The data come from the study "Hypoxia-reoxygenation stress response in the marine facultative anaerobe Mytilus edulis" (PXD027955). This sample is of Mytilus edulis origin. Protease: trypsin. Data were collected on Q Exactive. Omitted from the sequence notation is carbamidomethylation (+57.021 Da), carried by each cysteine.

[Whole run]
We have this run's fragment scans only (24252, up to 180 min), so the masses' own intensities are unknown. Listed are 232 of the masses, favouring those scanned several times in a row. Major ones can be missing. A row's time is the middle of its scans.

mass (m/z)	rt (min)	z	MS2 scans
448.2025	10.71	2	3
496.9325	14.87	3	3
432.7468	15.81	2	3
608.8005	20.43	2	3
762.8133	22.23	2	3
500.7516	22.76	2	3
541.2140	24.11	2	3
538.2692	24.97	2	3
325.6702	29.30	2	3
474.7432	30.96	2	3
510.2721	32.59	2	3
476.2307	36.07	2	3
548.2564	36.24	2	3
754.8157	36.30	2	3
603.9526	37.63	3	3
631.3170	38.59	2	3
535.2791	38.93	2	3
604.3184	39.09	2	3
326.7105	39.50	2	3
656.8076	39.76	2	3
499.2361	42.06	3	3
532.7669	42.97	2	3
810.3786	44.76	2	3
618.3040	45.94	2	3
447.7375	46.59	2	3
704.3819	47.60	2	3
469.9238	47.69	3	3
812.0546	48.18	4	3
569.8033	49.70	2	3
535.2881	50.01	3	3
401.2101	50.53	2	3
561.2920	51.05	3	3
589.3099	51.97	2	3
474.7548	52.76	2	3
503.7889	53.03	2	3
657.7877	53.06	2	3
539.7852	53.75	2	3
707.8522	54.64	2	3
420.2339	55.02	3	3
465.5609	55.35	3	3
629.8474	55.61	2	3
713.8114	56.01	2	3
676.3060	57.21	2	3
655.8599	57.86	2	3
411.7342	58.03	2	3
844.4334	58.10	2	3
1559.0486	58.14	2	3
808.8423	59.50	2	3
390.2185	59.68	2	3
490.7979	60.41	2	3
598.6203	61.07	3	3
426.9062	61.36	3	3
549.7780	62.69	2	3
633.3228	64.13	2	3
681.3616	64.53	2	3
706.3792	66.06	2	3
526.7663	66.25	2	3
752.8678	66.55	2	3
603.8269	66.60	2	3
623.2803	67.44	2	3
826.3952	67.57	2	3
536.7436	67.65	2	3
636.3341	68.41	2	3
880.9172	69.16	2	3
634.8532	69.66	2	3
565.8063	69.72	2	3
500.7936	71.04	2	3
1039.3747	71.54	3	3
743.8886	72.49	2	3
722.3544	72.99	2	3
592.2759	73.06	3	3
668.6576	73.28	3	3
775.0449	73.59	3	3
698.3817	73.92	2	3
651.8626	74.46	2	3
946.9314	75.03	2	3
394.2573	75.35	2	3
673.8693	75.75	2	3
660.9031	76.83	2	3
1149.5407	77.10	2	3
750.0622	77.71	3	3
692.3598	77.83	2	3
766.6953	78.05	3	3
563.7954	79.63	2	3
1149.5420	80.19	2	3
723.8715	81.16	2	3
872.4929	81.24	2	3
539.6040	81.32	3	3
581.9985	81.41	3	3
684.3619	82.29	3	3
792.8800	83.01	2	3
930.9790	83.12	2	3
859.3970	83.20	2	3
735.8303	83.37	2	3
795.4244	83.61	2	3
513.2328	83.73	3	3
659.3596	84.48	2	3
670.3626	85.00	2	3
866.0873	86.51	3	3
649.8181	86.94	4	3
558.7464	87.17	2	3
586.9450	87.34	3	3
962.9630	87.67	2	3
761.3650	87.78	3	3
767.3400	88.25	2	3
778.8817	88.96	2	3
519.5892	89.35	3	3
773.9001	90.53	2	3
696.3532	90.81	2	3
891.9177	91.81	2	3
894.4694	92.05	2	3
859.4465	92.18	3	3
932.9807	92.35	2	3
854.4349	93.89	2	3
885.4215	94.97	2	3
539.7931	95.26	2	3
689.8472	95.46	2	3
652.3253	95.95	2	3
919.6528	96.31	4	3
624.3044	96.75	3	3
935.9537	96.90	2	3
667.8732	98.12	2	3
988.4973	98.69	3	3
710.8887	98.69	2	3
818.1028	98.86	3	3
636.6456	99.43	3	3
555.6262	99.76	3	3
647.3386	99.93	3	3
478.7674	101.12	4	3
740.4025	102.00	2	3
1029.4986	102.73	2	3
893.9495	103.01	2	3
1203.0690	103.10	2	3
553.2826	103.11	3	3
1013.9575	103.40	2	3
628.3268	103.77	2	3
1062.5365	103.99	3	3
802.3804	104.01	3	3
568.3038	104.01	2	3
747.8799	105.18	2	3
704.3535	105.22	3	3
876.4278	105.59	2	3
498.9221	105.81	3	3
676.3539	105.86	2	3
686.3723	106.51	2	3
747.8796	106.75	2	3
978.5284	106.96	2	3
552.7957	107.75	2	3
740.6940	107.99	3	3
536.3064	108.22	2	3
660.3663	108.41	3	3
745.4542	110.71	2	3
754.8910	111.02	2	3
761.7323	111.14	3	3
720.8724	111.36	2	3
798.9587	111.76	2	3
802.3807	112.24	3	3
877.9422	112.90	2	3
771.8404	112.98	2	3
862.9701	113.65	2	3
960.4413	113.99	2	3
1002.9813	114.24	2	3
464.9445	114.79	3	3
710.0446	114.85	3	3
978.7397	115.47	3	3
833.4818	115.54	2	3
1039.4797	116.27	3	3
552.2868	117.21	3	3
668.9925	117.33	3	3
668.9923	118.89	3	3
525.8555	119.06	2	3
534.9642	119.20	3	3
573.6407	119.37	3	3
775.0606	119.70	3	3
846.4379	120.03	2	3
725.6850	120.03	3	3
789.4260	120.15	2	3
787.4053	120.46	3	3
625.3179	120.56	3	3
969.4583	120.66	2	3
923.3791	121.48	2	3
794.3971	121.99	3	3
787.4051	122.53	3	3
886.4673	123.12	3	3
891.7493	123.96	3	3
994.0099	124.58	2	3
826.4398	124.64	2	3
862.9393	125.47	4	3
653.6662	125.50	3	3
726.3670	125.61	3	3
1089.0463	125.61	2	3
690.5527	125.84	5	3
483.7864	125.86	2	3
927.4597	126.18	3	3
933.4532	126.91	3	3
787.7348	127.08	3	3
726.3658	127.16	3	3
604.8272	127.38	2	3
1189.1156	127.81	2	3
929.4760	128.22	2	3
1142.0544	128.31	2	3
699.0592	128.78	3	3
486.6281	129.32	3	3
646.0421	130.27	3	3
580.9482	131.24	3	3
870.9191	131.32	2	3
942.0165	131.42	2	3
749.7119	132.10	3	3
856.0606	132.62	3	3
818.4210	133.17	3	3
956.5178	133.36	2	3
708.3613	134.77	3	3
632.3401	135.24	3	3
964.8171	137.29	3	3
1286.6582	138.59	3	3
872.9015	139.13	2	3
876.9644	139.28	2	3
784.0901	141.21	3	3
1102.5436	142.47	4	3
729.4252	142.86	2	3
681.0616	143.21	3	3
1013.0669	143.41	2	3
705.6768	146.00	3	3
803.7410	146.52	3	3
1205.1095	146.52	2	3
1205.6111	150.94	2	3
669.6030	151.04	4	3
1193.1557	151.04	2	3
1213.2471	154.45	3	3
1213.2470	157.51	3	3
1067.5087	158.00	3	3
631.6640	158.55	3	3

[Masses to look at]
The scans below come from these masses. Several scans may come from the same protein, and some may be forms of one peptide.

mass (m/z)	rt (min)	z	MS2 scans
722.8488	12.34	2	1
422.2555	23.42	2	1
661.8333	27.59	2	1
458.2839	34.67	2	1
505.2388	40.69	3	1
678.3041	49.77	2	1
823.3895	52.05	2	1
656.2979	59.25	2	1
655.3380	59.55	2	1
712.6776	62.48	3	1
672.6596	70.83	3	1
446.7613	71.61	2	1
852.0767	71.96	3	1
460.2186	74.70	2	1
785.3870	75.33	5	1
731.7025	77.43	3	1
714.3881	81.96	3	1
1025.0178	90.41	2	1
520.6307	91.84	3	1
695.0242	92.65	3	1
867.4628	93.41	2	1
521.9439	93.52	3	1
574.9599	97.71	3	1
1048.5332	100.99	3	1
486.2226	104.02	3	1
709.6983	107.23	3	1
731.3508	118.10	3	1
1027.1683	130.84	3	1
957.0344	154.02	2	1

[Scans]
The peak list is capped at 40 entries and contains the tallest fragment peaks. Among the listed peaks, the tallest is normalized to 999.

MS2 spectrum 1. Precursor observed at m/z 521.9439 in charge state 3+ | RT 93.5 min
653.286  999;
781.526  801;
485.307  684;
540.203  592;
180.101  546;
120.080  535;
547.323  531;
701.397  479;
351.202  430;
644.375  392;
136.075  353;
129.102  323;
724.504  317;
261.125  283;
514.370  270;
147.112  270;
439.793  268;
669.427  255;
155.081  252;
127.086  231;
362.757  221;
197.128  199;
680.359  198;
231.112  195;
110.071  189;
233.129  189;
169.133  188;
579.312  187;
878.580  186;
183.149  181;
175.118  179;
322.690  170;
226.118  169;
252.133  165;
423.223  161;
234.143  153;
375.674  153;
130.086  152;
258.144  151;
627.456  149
Annotated peaks: 653.286 [b6+], 540.203 [b5+], 120.080 [imm F], 547.323 [y5+], 701.397 [y7+], 351.202 [y3+], 644.375 [y6+], 129.102 [y1-H2O+], 147.112 [y1+], 110.071 [imm H], 322.690 [y6++], 252.133 [internal-GPP], 375.674 [b7++], 130.086 [y1-NH3+]
First choice: DGTHELPIGPPVFGK 99%
Protein: a variant or close relative of LRP5_6 (MEDL_45091, A0A8S3TL55)

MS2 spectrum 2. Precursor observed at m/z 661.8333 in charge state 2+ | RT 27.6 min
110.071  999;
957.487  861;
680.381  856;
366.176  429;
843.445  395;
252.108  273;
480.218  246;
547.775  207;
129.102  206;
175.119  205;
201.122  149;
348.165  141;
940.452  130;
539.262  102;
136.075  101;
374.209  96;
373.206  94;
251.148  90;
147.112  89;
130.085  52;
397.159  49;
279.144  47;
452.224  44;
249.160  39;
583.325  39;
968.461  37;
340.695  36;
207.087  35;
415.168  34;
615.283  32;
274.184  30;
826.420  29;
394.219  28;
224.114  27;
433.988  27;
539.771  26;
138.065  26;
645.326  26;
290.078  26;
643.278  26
Annotated peaks: 110.071 [imm H], 957.487 [y8+], 680.381 [y6+], 366.176 [b3+], 843.445 [y7+], 252.108 [internal-HN], 480.218 [b4+], 547.775 [y9++], 175.119 [y1+], 201.122 [a2+], 348.165 [b3-H2O+], 940.452 [y8-NH3+], 539.262 [y9-NH3++], 136.075 [imm Y], 251.148 [internal-IH], 452.224 [a4+], 583.325 [y5+], 340.695 [y6++], 415.168 [internal-HNY], 615.283 [a5+], 274.184 [y2+], 826.420 [y7-NH3+], 394.219 [y3-NH3+], 224.114 [internal-HN-CO], 643.278 [b5+]
First choice: DIHNYPTAHVR 99%
Protein: Uncharacterized protein (MEDL_24099, A0A8S3RLA1)

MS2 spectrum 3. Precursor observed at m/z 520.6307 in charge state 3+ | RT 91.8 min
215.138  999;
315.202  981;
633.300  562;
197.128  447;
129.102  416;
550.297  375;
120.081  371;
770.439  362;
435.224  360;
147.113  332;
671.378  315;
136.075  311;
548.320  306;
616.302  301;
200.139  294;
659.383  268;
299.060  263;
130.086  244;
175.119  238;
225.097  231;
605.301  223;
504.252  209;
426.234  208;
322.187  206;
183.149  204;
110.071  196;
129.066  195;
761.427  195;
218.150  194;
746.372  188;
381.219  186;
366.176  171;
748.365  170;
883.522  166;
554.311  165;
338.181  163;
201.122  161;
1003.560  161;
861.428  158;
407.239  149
Annotated peaks: 215.138 [a2+], 315.202 [y3+], 129.102 [y1-H2O+], 770.439 [y7+], 147.113 [y1+], 671.378 [y6+], 548.320 [internal-PLSHI], 200.139 [y2-H2O+], 659.383 [y12++], 130.086 [y1-NH3+], 225.097 [internal-SH], 426.234 [y4-H2O+], 110.071 [imm H], 218.150 [y2+], 883.522 [y8+], 554.311 [y10++], 338.181 [internal-LSH], 201.122 [y2-NH3+], 1003.560 [b9+]
First choice: EIPLSHIVNIEPAK 99%
Protein: Serine/threonine-protein kinase (MEDL_68770, A0A8S3VJV4)

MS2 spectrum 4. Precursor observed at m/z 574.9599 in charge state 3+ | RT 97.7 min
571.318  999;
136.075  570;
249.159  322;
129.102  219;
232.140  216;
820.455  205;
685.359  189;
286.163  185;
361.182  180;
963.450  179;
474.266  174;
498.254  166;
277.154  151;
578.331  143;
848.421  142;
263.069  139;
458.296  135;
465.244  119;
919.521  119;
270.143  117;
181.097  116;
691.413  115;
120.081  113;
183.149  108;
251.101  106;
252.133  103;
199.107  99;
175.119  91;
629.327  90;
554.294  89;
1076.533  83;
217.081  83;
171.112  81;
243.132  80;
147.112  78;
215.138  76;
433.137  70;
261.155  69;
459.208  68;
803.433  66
Annotated peaks: 571.318 [y5+], 136.075 [imm Y], 249.159 [a2+], 232.140 [y2+], 685.359 [y6+], 286.163 [y5++], 361.182 [y3+], 963.450 [y8+], 474.266 [y4+], 498.254 [internal-PTAID], 277.154 [b2+], 848.421 [y7+], 270.143 [internal-PTA], 181.097 [y3++], 252.133 [internal-PTA-H2O], 199.107 [internal-TP], 175.119 [y1+], 629.327 [b6-H2O+], 554.294 [y5-NH3+], 1076.533 [y9+], 171.112 [internal-TP-CO], 243.132 [internal-IE], 215.138 [internal-IE-CO]
First choice: LYTPTAIDYNPIEGR 99%
Protein: LRP5_6 (MEDL_45091, A0A8S3TL55)

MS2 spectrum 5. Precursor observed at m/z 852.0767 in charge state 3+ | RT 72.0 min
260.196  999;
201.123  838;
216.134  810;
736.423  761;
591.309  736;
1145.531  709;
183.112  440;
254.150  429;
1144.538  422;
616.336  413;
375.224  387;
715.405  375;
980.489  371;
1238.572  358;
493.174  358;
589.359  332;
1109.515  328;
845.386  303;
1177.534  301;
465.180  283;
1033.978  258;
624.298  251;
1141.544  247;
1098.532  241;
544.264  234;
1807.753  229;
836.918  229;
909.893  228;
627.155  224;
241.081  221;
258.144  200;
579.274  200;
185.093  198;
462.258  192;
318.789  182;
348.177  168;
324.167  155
Annotated peaks: 260.196 [y2+], 201.123 [b2+], 216.134 [internal-SK], 736.423 [y6+], 183.112 [b2-H2O+], 254.150 [b3-H2O+], 375.224 [y3+], 980.489 [y8+], 1238.572 [y10+], 589.359 [y5+], 1109.515 [y9+], 1033.978 [y17++], 1141.544 [y19++], 258.144 [internal-KE], 185.093 [internal-PS]
First choice: VTASKPSKEEEEEEDEFTIDIK isolated at M+1 90%
Protein: Sorting nexin-2 (MEDL_19186, A0A8S3R6G4)

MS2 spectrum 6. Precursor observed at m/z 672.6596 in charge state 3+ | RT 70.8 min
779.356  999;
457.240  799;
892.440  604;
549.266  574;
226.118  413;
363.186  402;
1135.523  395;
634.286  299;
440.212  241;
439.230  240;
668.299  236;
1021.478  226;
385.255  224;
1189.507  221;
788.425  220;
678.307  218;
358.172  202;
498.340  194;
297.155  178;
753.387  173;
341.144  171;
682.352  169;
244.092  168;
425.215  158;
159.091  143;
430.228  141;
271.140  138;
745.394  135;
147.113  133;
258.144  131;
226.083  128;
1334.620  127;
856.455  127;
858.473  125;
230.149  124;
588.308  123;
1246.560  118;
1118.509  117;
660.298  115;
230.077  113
Annotated peaks: 779.356 [y6+], 457.240 [b4+], 892.440 [y7+], 549.266 [y4+], 226.118 [internal-PQ], 363.186 [y3+], 1135.523 [y9+], 440.212 [b4-NH3+], 439.230 [b4-H2O+], 668.299 [internal-PQAQNE], 1021.478 [y8+], 678.307 [y5+], 358.172 [b3+], 297.155 [internal-PQA], 753.387 [b7+], 341.144 [b3-NH3+], 682.352 [b6+], 244.092 [internal-NE], 425.215 [internal-PQAQ], 159.091 [imm W], 147.113 [y1+], 258.144 [y2-H2O+], 226.083 [internal-NE-H2O], 1334.620 [y11+], 1246.560 [y10-NH3+], 660.298 [y5-H2O+], 230.077 [b2+]
First choice: NDKVPQAQNEITEWSEK 99%
Protein: Sorting nexin-2 (MEDL_19186, A0A8S3R6G4)

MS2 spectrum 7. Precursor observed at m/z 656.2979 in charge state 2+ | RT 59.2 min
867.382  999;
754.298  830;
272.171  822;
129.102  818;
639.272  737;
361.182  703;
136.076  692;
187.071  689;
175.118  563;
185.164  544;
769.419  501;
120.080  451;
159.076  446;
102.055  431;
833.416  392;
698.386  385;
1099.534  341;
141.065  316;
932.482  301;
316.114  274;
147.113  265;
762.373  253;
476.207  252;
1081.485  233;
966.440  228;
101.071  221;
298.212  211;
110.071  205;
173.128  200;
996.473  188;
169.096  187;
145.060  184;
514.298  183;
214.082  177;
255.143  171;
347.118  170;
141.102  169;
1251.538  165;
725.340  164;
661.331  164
Annotated peaks: 272.171 [y2+], 136.076 [imm Y], 187.071 [b2+], 175.118 [y1+], 769.419 [y7-CH4SO+], 159.076 [a2+], 102.055 [imm E], 833.416 [y7+], 932.482 [y8-CH4SO+], 316.114 [b3+], 762.373 [y6+], 996.473 [y8+], 514.298 [y4+], 255.143 [y2-NH3+], 661.331 [y5+]
First choice: GEEYATM(ox)LEPR 99%
Protein: Carboxypeptidase Q (MEDL_64895, A0A8S3V5R3)

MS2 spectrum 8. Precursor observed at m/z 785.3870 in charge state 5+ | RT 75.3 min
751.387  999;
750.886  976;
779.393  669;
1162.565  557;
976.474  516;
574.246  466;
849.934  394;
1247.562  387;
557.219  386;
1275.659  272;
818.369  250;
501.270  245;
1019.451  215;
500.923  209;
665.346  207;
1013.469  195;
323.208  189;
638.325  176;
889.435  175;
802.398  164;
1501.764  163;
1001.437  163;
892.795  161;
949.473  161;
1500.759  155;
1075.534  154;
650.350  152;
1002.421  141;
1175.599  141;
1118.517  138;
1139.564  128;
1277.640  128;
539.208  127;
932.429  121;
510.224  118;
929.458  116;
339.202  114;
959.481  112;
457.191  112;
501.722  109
Annotated peaks: 751.387 [y15++ isotope], 750.886 [y15++], 1162.565 [y12+], 976.474 [y10+], 574.246 [b5+], 849.934 [y17++], 1247.562 [b11+], 557.219 [b5-NH3+], 1275.659 [y13+], 818.369 [b7+], 1019.451 [b9+], 500.923 [y15+++], 665.346 [y7+], 1013.469 [b18++], 323.208 [internal-PPK], 638.325 [y13++], 889.435 [y9+], 802.398 [y8+], 1501.764 [y15+ isotope], 1001.437 [b9-H2O+], 1500.759 [y15+], 1075.534 [y11+], 650.350 [internal-PPKPTE], 1002.421 [b9-NH3+], 1118.517 [b10+], 510.224 [b9++], 339.202 [internal-PQI], 457.191 [internal-PTEE]
First choice: KDESNPFNSVEPPKPTEEPTPTPQISVSSHSSSSAVK isolated at M+1 90%
Protein: a variant or close relative of Sorting nexin-2 (MEDL_19186, A0A8S3R6G4)

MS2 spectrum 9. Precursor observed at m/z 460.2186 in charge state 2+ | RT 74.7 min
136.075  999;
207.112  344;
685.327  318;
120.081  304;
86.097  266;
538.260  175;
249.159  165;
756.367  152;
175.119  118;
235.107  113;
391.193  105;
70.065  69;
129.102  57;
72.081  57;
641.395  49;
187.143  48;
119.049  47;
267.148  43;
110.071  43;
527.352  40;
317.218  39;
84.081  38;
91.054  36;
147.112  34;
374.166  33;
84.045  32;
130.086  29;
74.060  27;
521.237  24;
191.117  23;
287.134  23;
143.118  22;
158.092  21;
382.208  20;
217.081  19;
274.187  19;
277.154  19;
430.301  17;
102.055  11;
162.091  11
Annotated peaks: 136.075 [imm Y], 207.112 [a2+], 685.327 [y5+], 120.081 [imm F], 538.260 [y4+], 756.367 [y6+], 175.119 [y1+], 235.107 [b2+], 391.193 [y3+], 374.166 [y3-NH3+], 84.045 [imm E-H2O], 521.237 [y4-NH3+], 287.134 [y2-NH3+], 158.092 [y1-NH3+], 217.081 [internal-SE], 102.055 [imm E]
First choice: YAFFSER 99%
Protein: Peroxisomal bifunctional enzyme (MEDL_8554, A0A8S3QAR5)

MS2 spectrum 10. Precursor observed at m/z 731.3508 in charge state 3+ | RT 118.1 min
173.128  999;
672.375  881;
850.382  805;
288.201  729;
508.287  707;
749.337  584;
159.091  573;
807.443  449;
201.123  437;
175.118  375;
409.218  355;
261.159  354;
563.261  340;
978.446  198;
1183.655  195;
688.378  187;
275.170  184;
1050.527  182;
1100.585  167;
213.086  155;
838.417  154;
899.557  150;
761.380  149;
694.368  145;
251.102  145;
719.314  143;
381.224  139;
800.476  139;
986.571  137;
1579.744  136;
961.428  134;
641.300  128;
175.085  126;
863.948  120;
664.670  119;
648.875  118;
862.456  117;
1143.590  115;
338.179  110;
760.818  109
Annotated peaks: 173.128 [a2+], 850.382 [y6+], 288.201 [y2+], 508.287 [b5+], 749.337 [y5+], 159.091 [imm W], 807.443 [b7+], 201.123 [b2+], 175.118 [y1+], 409.218 [b4+], 563.261 [y4+], 978.446 [y7+], 1050.527 [b9+], 694.368 [b6+], 381.224 [a4+], 961.428 [y7-NH3+]
First choice: SLAHVWLQDYQTWCDLR isolated at M+1 99%
Protein: Serine/threonine-protein kinase (MEDL_68770, A0A8S3VJV4)

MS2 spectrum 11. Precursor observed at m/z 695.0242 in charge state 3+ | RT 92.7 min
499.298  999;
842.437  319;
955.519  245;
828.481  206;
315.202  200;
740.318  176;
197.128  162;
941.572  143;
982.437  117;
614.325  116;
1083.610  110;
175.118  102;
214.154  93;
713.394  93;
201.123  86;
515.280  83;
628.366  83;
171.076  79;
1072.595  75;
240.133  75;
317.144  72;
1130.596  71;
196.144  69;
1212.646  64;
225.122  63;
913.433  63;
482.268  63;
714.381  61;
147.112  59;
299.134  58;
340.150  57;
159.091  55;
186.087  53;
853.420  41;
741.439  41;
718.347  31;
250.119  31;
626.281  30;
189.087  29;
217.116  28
Annotated peaks: 499.298 [y4+], 842.437 [y7+], 955.519 [y8+], 740.318 [b7-H2O+], 982.437 [b9-H2O+], 614.325 [y5+], 1083.610 [y9+], 175.118 [y1+], 214.154 [a2+], 713.394 [y6+], 1212.646 [y10+], 225.122 [b2-NH3+], 482.268 [y4-NH3+], 340.150 [b3-NH3+], 186.087 [internal-NA], 626.281 [b6-NH3+]
First choice: QLDTNADLEKIEVDPINR 90%
Protein: LRP5_6 (MEDL_45091, A0A8S3TL55)

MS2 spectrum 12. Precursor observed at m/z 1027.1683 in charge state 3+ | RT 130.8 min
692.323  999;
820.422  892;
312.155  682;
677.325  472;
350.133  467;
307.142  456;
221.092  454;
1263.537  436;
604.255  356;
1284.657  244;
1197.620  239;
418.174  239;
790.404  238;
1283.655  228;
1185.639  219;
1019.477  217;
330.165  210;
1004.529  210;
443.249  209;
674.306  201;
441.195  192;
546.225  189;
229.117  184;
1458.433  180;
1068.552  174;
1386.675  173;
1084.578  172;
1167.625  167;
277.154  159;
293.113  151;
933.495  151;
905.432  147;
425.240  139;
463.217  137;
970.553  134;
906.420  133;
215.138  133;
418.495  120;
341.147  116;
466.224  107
Annotated peaks: 312.155 [b3-H2O+], 677.325 [y5+], 307.142 [y2+], 1263.537 [y10+], 418.174 [y3-H2O+], 790.404 [y6+], 1185.639 [b11+], 1019.477 [y8+], 330.165 [b3+], 443.249 [b4+], 546.225 [y4-H2O+], 229.117 [b2+], 1386.675 [b24++], 1084.578 [b10+], 1167.625 [b11-H2O+], 905.432 [y7+], 425.240 [b4-H2O+], 215.138 [internal-TL]
First choice: IDTLLGKEDVTLQELM(ox)DENDILQECK isolated at M+1 90%
Protein: Uncharacterized protein (MEDL_4328, A0A8S3Q444)

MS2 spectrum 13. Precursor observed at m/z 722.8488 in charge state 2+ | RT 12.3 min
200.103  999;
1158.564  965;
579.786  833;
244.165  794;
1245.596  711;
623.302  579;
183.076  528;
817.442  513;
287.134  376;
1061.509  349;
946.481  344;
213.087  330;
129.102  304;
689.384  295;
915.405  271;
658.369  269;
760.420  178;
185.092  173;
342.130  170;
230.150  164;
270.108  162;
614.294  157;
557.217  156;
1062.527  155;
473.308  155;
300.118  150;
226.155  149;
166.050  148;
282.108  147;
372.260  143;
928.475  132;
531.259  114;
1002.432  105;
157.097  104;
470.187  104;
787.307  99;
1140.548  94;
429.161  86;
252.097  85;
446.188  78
Annotated peaks: 200.103 [b2+], 1158.564 [y11+], 579.786 [y11++], 244.165 [y2+], 1245.596 [y12+], 623.302 [y12++], 183.076 [b2-NH3+], 817.442 [y8+], 287.134 [b3+], 1061.509 [y10+], 946.481 [y9+], 213.087 [internal-PD], 129.102 [y1-H2O+], 689.384 [y6+], 760.420 [y7+], 185.092 [internal-SP], 342.130 [internal-PDE], 230.150 [internal-TK], 270.108 [b3-NH3+], 614.294 [y12-H2O++], 557.217 [internal-PDEGAS], 473.308 [y4+], 300.118 [internal-SPD], 226.155 [y2-H2O+], 282.108 [internal-SPD-H2O], 372.260 [y3+], 928.475 [y9-H2O+], 531.259 [y10++], 157.097 [internal-SP-CO], 470.187 [internal-PDEGA], 1140.548 [y11-H2O+], 429.161 [internal-SPDE]
First choice: AQSPDEGASETKPK 99%
Protein: Uncharacterized protein (MEDL_24099, A0A8S3RLA1)

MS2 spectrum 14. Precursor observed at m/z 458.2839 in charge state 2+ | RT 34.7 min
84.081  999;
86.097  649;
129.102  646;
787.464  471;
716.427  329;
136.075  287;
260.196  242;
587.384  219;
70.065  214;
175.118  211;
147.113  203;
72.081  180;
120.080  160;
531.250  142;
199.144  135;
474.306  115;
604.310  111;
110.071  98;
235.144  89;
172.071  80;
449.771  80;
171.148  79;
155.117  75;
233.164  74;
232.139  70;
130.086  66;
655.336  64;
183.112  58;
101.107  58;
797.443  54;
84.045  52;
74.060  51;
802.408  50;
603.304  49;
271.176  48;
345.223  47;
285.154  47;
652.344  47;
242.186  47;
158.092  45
Annotated peaks: 84.081 [imm K-NH3], 86.097 [imm L/I], 787.464 [y7+], 716.427 [y6+], 587.384 [y5+], 175.118 [y1+], 72.081 [imm V], 474.306 [y4+], 449.771 [p-NH3++], 183.112 [b2-NH3+], 101.107 [a1+], 84.045 [imm E-H2O], 271.176 [y2-NH3+], 158.092 [y1-NH3+]
First choice: KAELSVLR 99%
Protein: Sorting nexin-2 (MEDL_19186, A0A8S3R6G4)

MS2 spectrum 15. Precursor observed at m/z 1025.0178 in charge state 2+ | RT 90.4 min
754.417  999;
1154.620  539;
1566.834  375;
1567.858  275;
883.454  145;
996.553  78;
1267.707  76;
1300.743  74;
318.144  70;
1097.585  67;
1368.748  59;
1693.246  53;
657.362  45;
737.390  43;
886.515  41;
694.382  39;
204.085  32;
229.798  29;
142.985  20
Annotated peaks: 754.417 [y7+], 1154.620 [y11+], 1566.834 [y15+], 883.454 [y8+], 996.553 [y9+], 1267.707 [y12+], 318.144 [b3-H2O+], 1097.585 [y10+], 1368.748 [y13+], 657.362 [y6+], 737.390 [y7-NH3+]
First choice: FTSM(ox)PTTIGTLEPPLGNTR 99%
Protein: Uncharacterized protein (MEDL_4328, A0A8S3Q444)

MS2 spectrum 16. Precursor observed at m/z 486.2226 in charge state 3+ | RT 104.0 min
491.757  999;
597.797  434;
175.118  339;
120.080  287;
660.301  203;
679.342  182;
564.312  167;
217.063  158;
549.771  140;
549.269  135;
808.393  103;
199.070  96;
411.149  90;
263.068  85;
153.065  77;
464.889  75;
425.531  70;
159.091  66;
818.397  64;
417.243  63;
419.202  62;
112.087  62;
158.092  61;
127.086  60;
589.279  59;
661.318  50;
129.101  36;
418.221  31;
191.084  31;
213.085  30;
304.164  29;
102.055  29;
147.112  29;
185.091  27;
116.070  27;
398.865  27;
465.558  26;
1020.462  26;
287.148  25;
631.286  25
Annotated peaks: 491.757 [y7++], 597.797 [y9++], 175.118 [y1+], 120.080 [imm F], 679.342 [y5+], 564.312 [y4+], 549.771 [y8++ isotope], 549.269 [y8++], 199.070 [b2-CH4SO+], 411.149 [b4-CH4SO+], 263.068 [b2+], 464.889 [p-CH4SO+++], 417.243 [y3+], 419.202 [internal-DFR], 112.087 [imm R-NH3], 158.092 [y1-NH3+], 589.279 [y9-NH3++], 418.221 [y6++], 213.085 [internal-DP], 304.164 [y2+], 102.055 [imm E], 185.091 [internal-DP-CO], 398.865 [y9+++]
First choice: M(ox)DPDFRDFLER 99%
Protein: Sorting nexin-2 (MEDL_19186, A0A8S3R6G4)

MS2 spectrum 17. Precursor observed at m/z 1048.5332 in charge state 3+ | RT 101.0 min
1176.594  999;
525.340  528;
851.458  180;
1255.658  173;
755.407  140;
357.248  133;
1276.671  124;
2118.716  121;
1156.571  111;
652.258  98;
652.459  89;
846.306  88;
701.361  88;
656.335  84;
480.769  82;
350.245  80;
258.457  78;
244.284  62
Annotated peaks: 1176.594 [y11+], 525.340 [y5+], 851.458 [y8+], 1255.658 [b12+], 755.407 [b7+], 357.248 [y3+], 656.335 [b6+]
First choice: KNQEGVVSNSIVYFSSQVPNNPNDPAPLK isolated at M+1 90%
Protein: Chloride channel protein (MEDL_30141, A0A8S3S5R1)

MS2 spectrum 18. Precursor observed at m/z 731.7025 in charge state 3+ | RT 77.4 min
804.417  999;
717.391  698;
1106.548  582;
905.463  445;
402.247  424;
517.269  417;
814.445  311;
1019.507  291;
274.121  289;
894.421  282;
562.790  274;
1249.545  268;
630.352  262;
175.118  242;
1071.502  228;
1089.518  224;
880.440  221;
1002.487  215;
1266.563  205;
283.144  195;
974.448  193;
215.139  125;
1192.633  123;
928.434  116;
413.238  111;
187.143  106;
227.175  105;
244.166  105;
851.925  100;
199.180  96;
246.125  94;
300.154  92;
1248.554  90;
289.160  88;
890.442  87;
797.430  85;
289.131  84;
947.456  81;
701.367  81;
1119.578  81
Annotated peaks: 804.417 [y7+], 717.391 [y6+], 1106.548 [y10+], 905.463 [y8+], 402.247 [y3+], 517.269 [y4+], 814.445 [b7+], 1019.507 [y9+], 274.121 [b2+], 1249.545 [y11-NH3+], 630.352 [y5+], 175.118 [y1+], 1089.518 [y10-NH3+], 1002.487 [y9-NH3+], 1266.563 [y11+], 215.139 [internal-TL], 413.238 [internal-PTTL], 187.143 [internal-TL-CO], 227.175 [internal-LL], 199.180 [internal-LL-CO], 246.125 [a2+], 300.154 [internal-PTT], 1248.554 [y11-H2O+], 289.160 [y2+], 289.131 [internal-CK], 701.367 [b6+]
First choice: LCKPTTLLCSNTSSLDINR 99%
Protein: Peroxisomal bifunctional enzyme (MEDL_8554, A0A8S3QAR5)

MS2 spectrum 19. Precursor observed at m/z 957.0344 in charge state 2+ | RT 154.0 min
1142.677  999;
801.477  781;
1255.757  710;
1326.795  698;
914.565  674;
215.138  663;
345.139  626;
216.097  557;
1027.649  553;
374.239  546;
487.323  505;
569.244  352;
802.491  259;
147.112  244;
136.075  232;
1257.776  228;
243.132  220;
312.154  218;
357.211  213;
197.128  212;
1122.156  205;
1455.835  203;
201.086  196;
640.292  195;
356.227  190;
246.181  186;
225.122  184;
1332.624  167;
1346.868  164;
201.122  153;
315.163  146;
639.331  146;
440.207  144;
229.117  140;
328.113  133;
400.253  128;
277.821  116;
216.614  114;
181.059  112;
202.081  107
Annotated peaks: 1142.677 [y10+], 801.477 [y7+], 1255.757 [y11+], 1326.795 [y12+], 914.565 [y8+], 215.138 [a2+], 345.139 [internal-SQE], 216.097 [internal-SQ], 1027.649 [y9+], 374.239 [y3+], 487.323 [y4+], 147.112 [y1+], 243.132 [b2+], 312.154 [b3-H2O+], 357.211 [y3-NH3+], 1455.835 [y13+], 201.086 [internal-EA], 640.292 [b6-H2O+], 356.227 [y3-H2O+], 246.181 [y2+], 225.122 [b2-H2O+], 201.122 [internal-IS], 315.163 [internal-ISN], 229.117 [internal-LD], 202.081 [internal-SN]
First choice: EISQEALDLISNLLQVK 99%
Protein: Serine/threonine-protein kinase (MEDL_68770, A0A8S3VJV4)

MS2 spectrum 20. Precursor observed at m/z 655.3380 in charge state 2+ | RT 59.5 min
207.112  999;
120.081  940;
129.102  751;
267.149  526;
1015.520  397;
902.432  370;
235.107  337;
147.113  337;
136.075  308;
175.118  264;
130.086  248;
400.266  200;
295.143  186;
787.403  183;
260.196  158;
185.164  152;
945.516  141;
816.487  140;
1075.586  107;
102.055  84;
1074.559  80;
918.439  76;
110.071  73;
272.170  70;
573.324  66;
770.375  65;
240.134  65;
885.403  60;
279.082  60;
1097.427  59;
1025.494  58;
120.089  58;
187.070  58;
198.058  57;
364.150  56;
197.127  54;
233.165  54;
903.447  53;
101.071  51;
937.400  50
Annotated peaks: 207.112 [a2+], 120.081 [imm F], 129.102 [y1-H2O+], 235.107 [b2+], 147.113 [y1+], 130.086 [y1-NH3+], 260.196 [y2+], 945.516 [y8+], 816.487 [y7+], 102.055 [imm E], 1074.559 [y9+], 187.070 [internal-EG], 364.150 [b3+]
First choice: SFEEGEKEILK isolated at M+1 99%
Protein: Uncharacterized protein (MEDL_53790, A0A8S3UGZ9)

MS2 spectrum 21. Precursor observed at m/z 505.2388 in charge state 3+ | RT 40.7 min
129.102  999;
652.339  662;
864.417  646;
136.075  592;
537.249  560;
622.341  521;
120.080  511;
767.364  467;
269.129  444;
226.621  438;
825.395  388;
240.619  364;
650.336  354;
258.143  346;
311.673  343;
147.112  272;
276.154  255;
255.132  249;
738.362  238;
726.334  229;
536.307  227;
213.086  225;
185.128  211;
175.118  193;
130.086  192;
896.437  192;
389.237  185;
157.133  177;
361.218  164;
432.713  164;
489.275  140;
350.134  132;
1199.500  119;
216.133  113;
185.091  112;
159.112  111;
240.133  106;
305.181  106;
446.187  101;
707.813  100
Annotated peaks: 129.102 [y1-H2O+], 120.080 [imm F], 825.395 [y7+], 258.143 [y2-H2O+], 147.112 [y1+], 276.154 [y2+], 738.362 [y6+], 536.307 [y4+], 130.086 [y1-NH3+], 389.237 [y3+], 350.134 [internal-SDF], 1199.500 [y11+], 159.112 [a2+], 446.187 [internal-SKDD], 707.813 [y13++]
First choice: VSKDDSGSSDFIEK 99%
Protein: Sorting nexin-2 (MEDL_19186, A0A8S3R6G4)

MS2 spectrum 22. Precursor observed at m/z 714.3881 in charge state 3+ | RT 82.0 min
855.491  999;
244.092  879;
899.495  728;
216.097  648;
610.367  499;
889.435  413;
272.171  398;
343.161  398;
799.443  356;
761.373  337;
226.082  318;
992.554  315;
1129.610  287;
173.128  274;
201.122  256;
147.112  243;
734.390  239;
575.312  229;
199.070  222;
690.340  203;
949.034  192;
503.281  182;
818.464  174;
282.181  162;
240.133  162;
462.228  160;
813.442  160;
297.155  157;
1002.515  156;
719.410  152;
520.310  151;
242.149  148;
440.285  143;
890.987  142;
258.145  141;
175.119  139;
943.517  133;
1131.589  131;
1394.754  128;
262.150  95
Annotated peaks: 855.491 [y8+], 244.092 [b2+], 899.495 [y16++], 216.097 [a2+], 343.161 [b3+], 799.443 [y14++], 226.082 [b2-H2O+], 992.554 [y9+], 1129.610 [y10+], 173.128 [internal-SI-CO], 201.122 [internal-SI], 147.112 [y1+], 734.390 [y13-NH3++], 949.034 [y17++], 503.281 [y4+], 242.149 [internal-LQ], 890.987 [y16-NH3++], 258.145 [y2-H2O+]
First choice: NEVSILQNLHHPGVVNLEK isolated at M+1 90%
Protein: Serine/threonine-protein kinase (MEDL_68770, A0A8S3VJV4)

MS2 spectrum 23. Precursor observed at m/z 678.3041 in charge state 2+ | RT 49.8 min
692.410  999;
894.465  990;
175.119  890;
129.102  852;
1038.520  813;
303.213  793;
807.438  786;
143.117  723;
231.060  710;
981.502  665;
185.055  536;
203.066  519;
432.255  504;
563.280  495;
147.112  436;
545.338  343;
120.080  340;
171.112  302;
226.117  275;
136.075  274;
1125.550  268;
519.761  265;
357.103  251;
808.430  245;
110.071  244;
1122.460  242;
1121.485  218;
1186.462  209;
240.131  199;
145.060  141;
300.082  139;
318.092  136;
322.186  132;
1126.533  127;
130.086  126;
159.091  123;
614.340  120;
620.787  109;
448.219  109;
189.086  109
Annotated peaks: 692.410 [y5+], 894.465 [y7+], 175.119 [y1+], 1038.520 [y9+], 303.213 [y2+], 807.438 [y6+], 231.060 [b2+], 981.502 [y8+], 203.066 [a2+], 432.255 [y3+], 563.280 [y10++], 545.338 [y4+], 120.080 [imm F], 1125.550 [y10+], 519.761 [y9++], 357.103 [b4-H2O+], 145.060 [internal-SG], 300.082 [b3-H2O+], 318.092 [b3+], 620.787 [y11++]
First choice: DDSGSSDFIEKR 99%
Protein: Sorting nexin-2 (MEDL_19186, A0A8S3R6G4)

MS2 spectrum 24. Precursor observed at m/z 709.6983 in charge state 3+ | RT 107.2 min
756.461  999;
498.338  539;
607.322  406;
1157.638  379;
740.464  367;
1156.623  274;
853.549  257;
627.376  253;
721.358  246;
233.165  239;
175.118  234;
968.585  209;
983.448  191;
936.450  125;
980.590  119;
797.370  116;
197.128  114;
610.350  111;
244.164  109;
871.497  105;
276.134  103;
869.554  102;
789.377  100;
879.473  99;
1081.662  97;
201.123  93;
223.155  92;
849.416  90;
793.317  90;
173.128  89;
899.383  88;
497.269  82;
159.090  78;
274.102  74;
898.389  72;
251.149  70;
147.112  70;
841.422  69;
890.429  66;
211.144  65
Annotated peaks: 498.338 [y4+], 740.464 [y6+], 853.549 [y7+], 627.376 [y5+], 175.118 [y1+], 610.350 [y5-NH3+], 1081.662 [y9+], 223.155 [a2+], 898.389 [b8+], 251.149 [b2+]
First choice: HLSESTENM(ox)LDILEPIIR isolated at M+1 98%
Protein: Endonuclease/exonuclease/phosphatase family domain-containing protein 1 (MEDL_10764, A0A8S3QGN7)

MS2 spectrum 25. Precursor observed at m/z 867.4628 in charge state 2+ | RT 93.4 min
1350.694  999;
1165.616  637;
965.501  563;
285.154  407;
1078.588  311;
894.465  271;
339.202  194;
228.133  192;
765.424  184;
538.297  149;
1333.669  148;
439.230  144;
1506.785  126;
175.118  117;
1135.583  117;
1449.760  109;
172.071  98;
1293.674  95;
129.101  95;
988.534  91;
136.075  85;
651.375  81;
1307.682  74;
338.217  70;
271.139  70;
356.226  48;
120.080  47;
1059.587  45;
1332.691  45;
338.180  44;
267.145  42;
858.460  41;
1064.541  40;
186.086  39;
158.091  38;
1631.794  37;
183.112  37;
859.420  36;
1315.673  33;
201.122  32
Annotated peaks: 1350.694 [y12+], 1165.616 [y10+], 965.501 [y8+], 285.154 [b3+], 1078.588 [y9+], 894.465 [y7+], 228.133 [b2+], 765.424 [y6+], 538.297 [y4+], 1333.669 [y12-NH3+], 439.230 [y3+], 1506.785 [y14+], 175.118 [y1+], 1449.760 [y13+], 172.071 [internal-NG], 1293.674 [y11+], 136.075 [imm Y], 651.375 [y5+], 271.139 [internal-NGV], 1332.691 [y12-H2O+], 338.180 [y2+], 267.145 [b3-H2O+], 858.460 [p-H2O++], 186.086 [internal-GQ], 158.091 [y1-NH3+], 183.112 [internal-SL-H2O], 201.122 [internal-SL]
First choice: INGVGQSLAENIVTYR 99%
Protein: Endonuclease/exonuclease/phosphatase family domain-containing protein 1 (MEDL_10764, A0A8S3QGN7)

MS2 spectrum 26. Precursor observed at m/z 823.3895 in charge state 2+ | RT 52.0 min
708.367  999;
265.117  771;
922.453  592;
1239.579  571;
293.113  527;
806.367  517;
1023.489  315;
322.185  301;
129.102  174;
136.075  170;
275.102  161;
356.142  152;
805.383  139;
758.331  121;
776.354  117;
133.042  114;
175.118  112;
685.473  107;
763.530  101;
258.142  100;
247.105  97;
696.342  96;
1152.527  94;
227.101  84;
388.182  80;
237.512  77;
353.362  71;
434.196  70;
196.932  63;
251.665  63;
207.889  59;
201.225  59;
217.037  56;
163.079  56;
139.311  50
Annotated peaks: 265.117 [a2+], 922.453 [y7+], 1239.579 [y10+], 293.113 [b2+], 1023.489 [y8+], 129.102 [y1-H2O+], 136.075 [imm Y], 275.102 [b2-H2O+], 356.142 [internal-PEE], 258.142 [y2-H2O+], 1152.527 [y9+], 227.101 [internal-PE], 388.182 [b3-H2O+]
First choice: EYISETPEEYKEK isolated at M+1 90%
Protein: Uncharacterized protein (MEDL_4328, A0A8S3Q444)

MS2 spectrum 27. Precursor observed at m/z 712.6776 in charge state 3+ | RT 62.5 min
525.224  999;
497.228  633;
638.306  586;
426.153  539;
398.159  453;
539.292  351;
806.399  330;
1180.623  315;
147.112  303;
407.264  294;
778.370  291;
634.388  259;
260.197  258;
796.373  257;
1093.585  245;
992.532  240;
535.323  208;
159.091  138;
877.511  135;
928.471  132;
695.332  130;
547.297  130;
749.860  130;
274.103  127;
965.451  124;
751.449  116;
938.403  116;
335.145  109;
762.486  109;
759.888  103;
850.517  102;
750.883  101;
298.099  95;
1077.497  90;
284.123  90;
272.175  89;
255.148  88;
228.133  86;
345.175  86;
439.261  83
Annotated peaks: 525.224 [b5+], 497.228 [a5+], 638.306 [b6+], 426.153 [b4+], 398.159 [a4+], 806.399 [y14++], 1180.623 [y10+], 147.112 [y1+], 407.264 [y3+], 778.370 [b8-H2O+], 634.388 [y5+], 260.197 [y2+], 796.373 [b8+], 1093.585 [y9+], 992.532 [y8+], 535.323 [y4+], 877.511 [y7+], 695.332 [b7+], 547.297 [y9++], 749.860 [y13++], 938.403 [b9-H2O+], 762.486 [y6+], 228.133 [internal-VQ], 439.261 [y7++]
First choice: AGCHVIGTCSTDDKVQFLK 99%
Protein: PTGR3 (MEDL_757, A0A8S3PQQ4)

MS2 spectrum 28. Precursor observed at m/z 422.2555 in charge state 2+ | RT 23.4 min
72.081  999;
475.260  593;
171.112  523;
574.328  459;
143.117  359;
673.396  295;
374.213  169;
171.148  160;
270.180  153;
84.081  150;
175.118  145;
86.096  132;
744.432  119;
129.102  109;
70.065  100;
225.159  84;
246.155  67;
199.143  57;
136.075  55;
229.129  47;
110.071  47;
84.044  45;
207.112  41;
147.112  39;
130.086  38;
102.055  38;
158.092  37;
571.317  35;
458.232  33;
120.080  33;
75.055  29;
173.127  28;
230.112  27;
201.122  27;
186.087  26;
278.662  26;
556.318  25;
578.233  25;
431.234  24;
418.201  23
Annotated peaks: 72.081 [imm V], 475.260 [y5+], 171.112 [b2+], 574.328 [y6+], 143.117 [a2+], 673.396 [y7+], 374.213 [y4+], 171.148 [internal-VV-CO], 270.180 [b3+], 175.118 [y1+], 744.432 [y8+], 246.155 [y2+], 199.143 [internal-VV], 229.129 [y2-NH3+], 158.092 [y1-NH3+], 458.232 [y5-NH3+], 173.127 [internal-VT-CO], 230.112 [internal-TGA], 201.122 [internal-VT], 278.662 [y6-H2O++], 556.318 [y6-H2O+]
First choice: VAVVTGAAR 99%
Protein: 15-hydroxyprostaglandin dehydrogenase [NAD(+)] (MEDL_52598, A0A8S3UDK5)

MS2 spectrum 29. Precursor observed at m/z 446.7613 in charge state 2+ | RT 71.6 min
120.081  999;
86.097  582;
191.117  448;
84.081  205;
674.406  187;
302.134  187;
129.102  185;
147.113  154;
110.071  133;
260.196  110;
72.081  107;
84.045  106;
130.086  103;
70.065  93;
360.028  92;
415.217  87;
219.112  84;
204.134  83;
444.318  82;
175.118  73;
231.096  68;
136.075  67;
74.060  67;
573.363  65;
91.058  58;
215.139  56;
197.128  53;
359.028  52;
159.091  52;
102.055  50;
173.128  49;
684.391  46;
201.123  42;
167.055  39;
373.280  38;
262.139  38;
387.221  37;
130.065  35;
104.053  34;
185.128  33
Annotated peaks: 120.081 [imm F], 86.097 [imm L/I], 191.117 [a2+], 84.081 [imm K-NH3], 674.406 [y6+], 302.134 [internal-TEA], 129.102 [y1-H2O+], 147.113 [y1+], 260.196 [y2+], 84.045 [imm E-H2O], 130.086 [y1-NH3+], 415.217 [internal-TEAL], 219.112 [b2+], 444.318 [y4+], 231.096 [internal-TE], 74.060 [imm T], 573.363 [y5+], 102.055 [imm E], 373.280 [y3+], 185.128 [internal-AL]
First choice: AFTEALLK 99%
Protein: 15-hydroxyprostaglandin dehydrogenase [NAD(+)] (MEDL_52598, A0A8S3UDK5)

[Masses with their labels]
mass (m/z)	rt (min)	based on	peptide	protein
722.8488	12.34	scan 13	AQSPDEGASETKPK	Uncharacterized protein (A0A8S3RLA1)
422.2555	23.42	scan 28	VAVVTGAAR	15-hydroxyprostaglandin dehydrogenase [NAD(+)] (A0A8S3UDK5)
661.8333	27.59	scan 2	DIHNYPTAHVR	Uncharacterized protein (A0A8S3RLA1)
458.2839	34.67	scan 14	KAELSVLR	Sorting nexin-2 (A0A8S3R6G4)
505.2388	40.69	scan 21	VSKDDSGSSDFIEK	Sorting nexin-2 (A0A8S3R6G4)
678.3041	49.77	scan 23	DDSGSSDFIEKR	Sorting nexin-2 (A0A8S3R6G4)
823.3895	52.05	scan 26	EYISETPEEYKEK isolated at M+1	Uncharacterized protein (A0A8S3Q444)
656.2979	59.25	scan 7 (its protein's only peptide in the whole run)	GEEYATM(ox)LEPR	Carboxypeptidase Q (A0A8S3V5R3) (rests on one peptide)
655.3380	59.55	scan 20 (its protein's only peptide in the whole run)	SFEEGEKEILK isolated at M+1	Uncharacterized protein (A0A8S3UGZ9) (rests on one peptide)
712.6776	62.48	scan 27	AGCHVIGTCSTDDKVQFLK	PTGR3 (A0A8S3PQQ4)
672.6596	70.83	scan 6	NDKVPQAQNEITEWSEK	Sorting nexin-2 (A0A8S3R6G4)
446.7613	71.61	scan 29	AFTEALLK	15-hydroxyprostaglandin dehydrogenase [NAD(+)] (A0A8S3UDK5)
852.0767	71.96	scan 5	VTASKPSKEEEEEEDEFTIDIK isolated at M+1	Sorting nexin-2 (A0A8S3R6G4)
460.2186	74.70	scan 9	YAFFSER	Peroxisomal bifunctional enzyme (A0A8S3QAR5)
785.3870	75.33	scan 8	KDESNPFNSVEPPKPTEEPTPTPQISVSSHSSSSAVK isolated at M+1	a variant or close relative of Sorting nexin-2 (A0A8S3R6G4)
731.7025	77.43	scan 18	LCKPTTLLCSNTSSLDINR	Peroxisomal bifunctional enzyme (A0A8S3QAR5)
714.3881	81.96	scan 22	NEVSILQNLHHPGVVNLEK isolated at M+1	Serine/threonine-protein kinase (A0A8S3VJV4)
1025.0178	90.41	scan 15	FTSM(ox)PTTIGTLEPPLGNTR	Uncharacterized protein (A0A8S3Q444)
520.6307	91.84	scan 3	EIPLSHIVNIEPAK	Serine/threonine-protein kinase (A0A8S3VJV4)
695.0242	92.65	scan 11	QLDTNADLEKIEVDPINR	LRP5_6 (A0A8S3TL55)
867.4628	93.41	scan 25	INGVGQSLAENIVTYR	Endonuclease/exonuclease/phosphatase family domain-containing protein 1 (A0A8S3QGN7)
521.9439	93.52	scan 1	DGTHELPIGPPVFGK	a variant or close relative of LRP5_6 (A0A8S3TL55)
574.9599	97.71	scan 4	LYTPTAIDYNPIEGR	LRP5_6 (A0A8S3TL55)
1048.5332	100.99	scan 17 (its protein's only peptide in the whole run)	KNQEGVVSNSIVYFSSQVPNNPNDPAPLK isolated at M+1	Chloride channel protein (A0A8S3S5R1) (rests on one peptide)
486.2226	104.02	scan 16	M(ox)DPDFRDFLER	Sorting nexin-2 (A0A8S3R6G4)
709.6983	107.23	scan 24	HLSESTENM(ox)LDILEPIIR isolated at M+1	Endonuclease/exonuclease/phosphatase family domain-containing protein 1 (A0A8S3QGN7)
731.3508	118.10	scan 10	SLAHVWLQDYQTWCDLR isolated at M+1	Serine/threonine-protein kinase (A0A8S3VJV4)
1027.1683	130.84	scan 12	IDTLLGKEDVTLQELM(ox)DENDILQECK isolated at M+1	Uncharacterized protein (A0A8S3Q444)
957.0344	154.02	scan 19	EISQEALDLISNLLQVK	Serine/threonine-protein kinase (A0A8S3VJV4)

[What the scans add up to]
- Scans 1, 4 and 11: 3 peptides of LRP5_6 (MEDL_45091, A0A8S3TL55) or of its close relatives.
- Scans 2 and 13: 2 peptides of Uncharacterized protein (MEDL_24099, A0A8S3RLA1). These scans cover residues 539-549 and 566-579 of its 721 residues.
- Scans 3, 10, 19 and 22: 4 peptides of Serine/threonine-protein kinase (MEDL_68770, A0A8S3VJV4). These scans cover residues 409-422, 563-581, 741-757 and 767-783 of its 842 residues.
- Scans 5, 6, 8, 14, 16, 21 and 23: 7 peptides of Sorting nexin-2 (MEDL_19186, A0A8S3R6G4) or of its close relatives.
- Scans 9 and 18: 2 peptides of Peroxisomal bifunctional enzyme (MEDL_8554, A0A8S3QAR5). These scans cover residues 268-274 and 398-416 of its 717 residues.
- Scans 12, 15 and 26: 3 peptides of Uncharacterized protein (MEDL_4328, A0A8S3Q444). These scans cover residues 13-38, 287-305 and 437-449 of its 612 residues.
- Scans 24 and 25: 2 peptides of Endonuclease/exonuclease/phosphatase family domain-containing protein 1 (MEDL_10764, A0A8S3QGN7). These scans cover residues 161-176 and 243-260 of its 786 residues.
- Scans 28 and 29: 2 peptides of 15-hydroxyprostaglandin dehydrogenase [NAD(+)] (MEDL_52598, A0A8S3UDK5). These scans cover residues 5-13 and 18-25 of its 251 residues.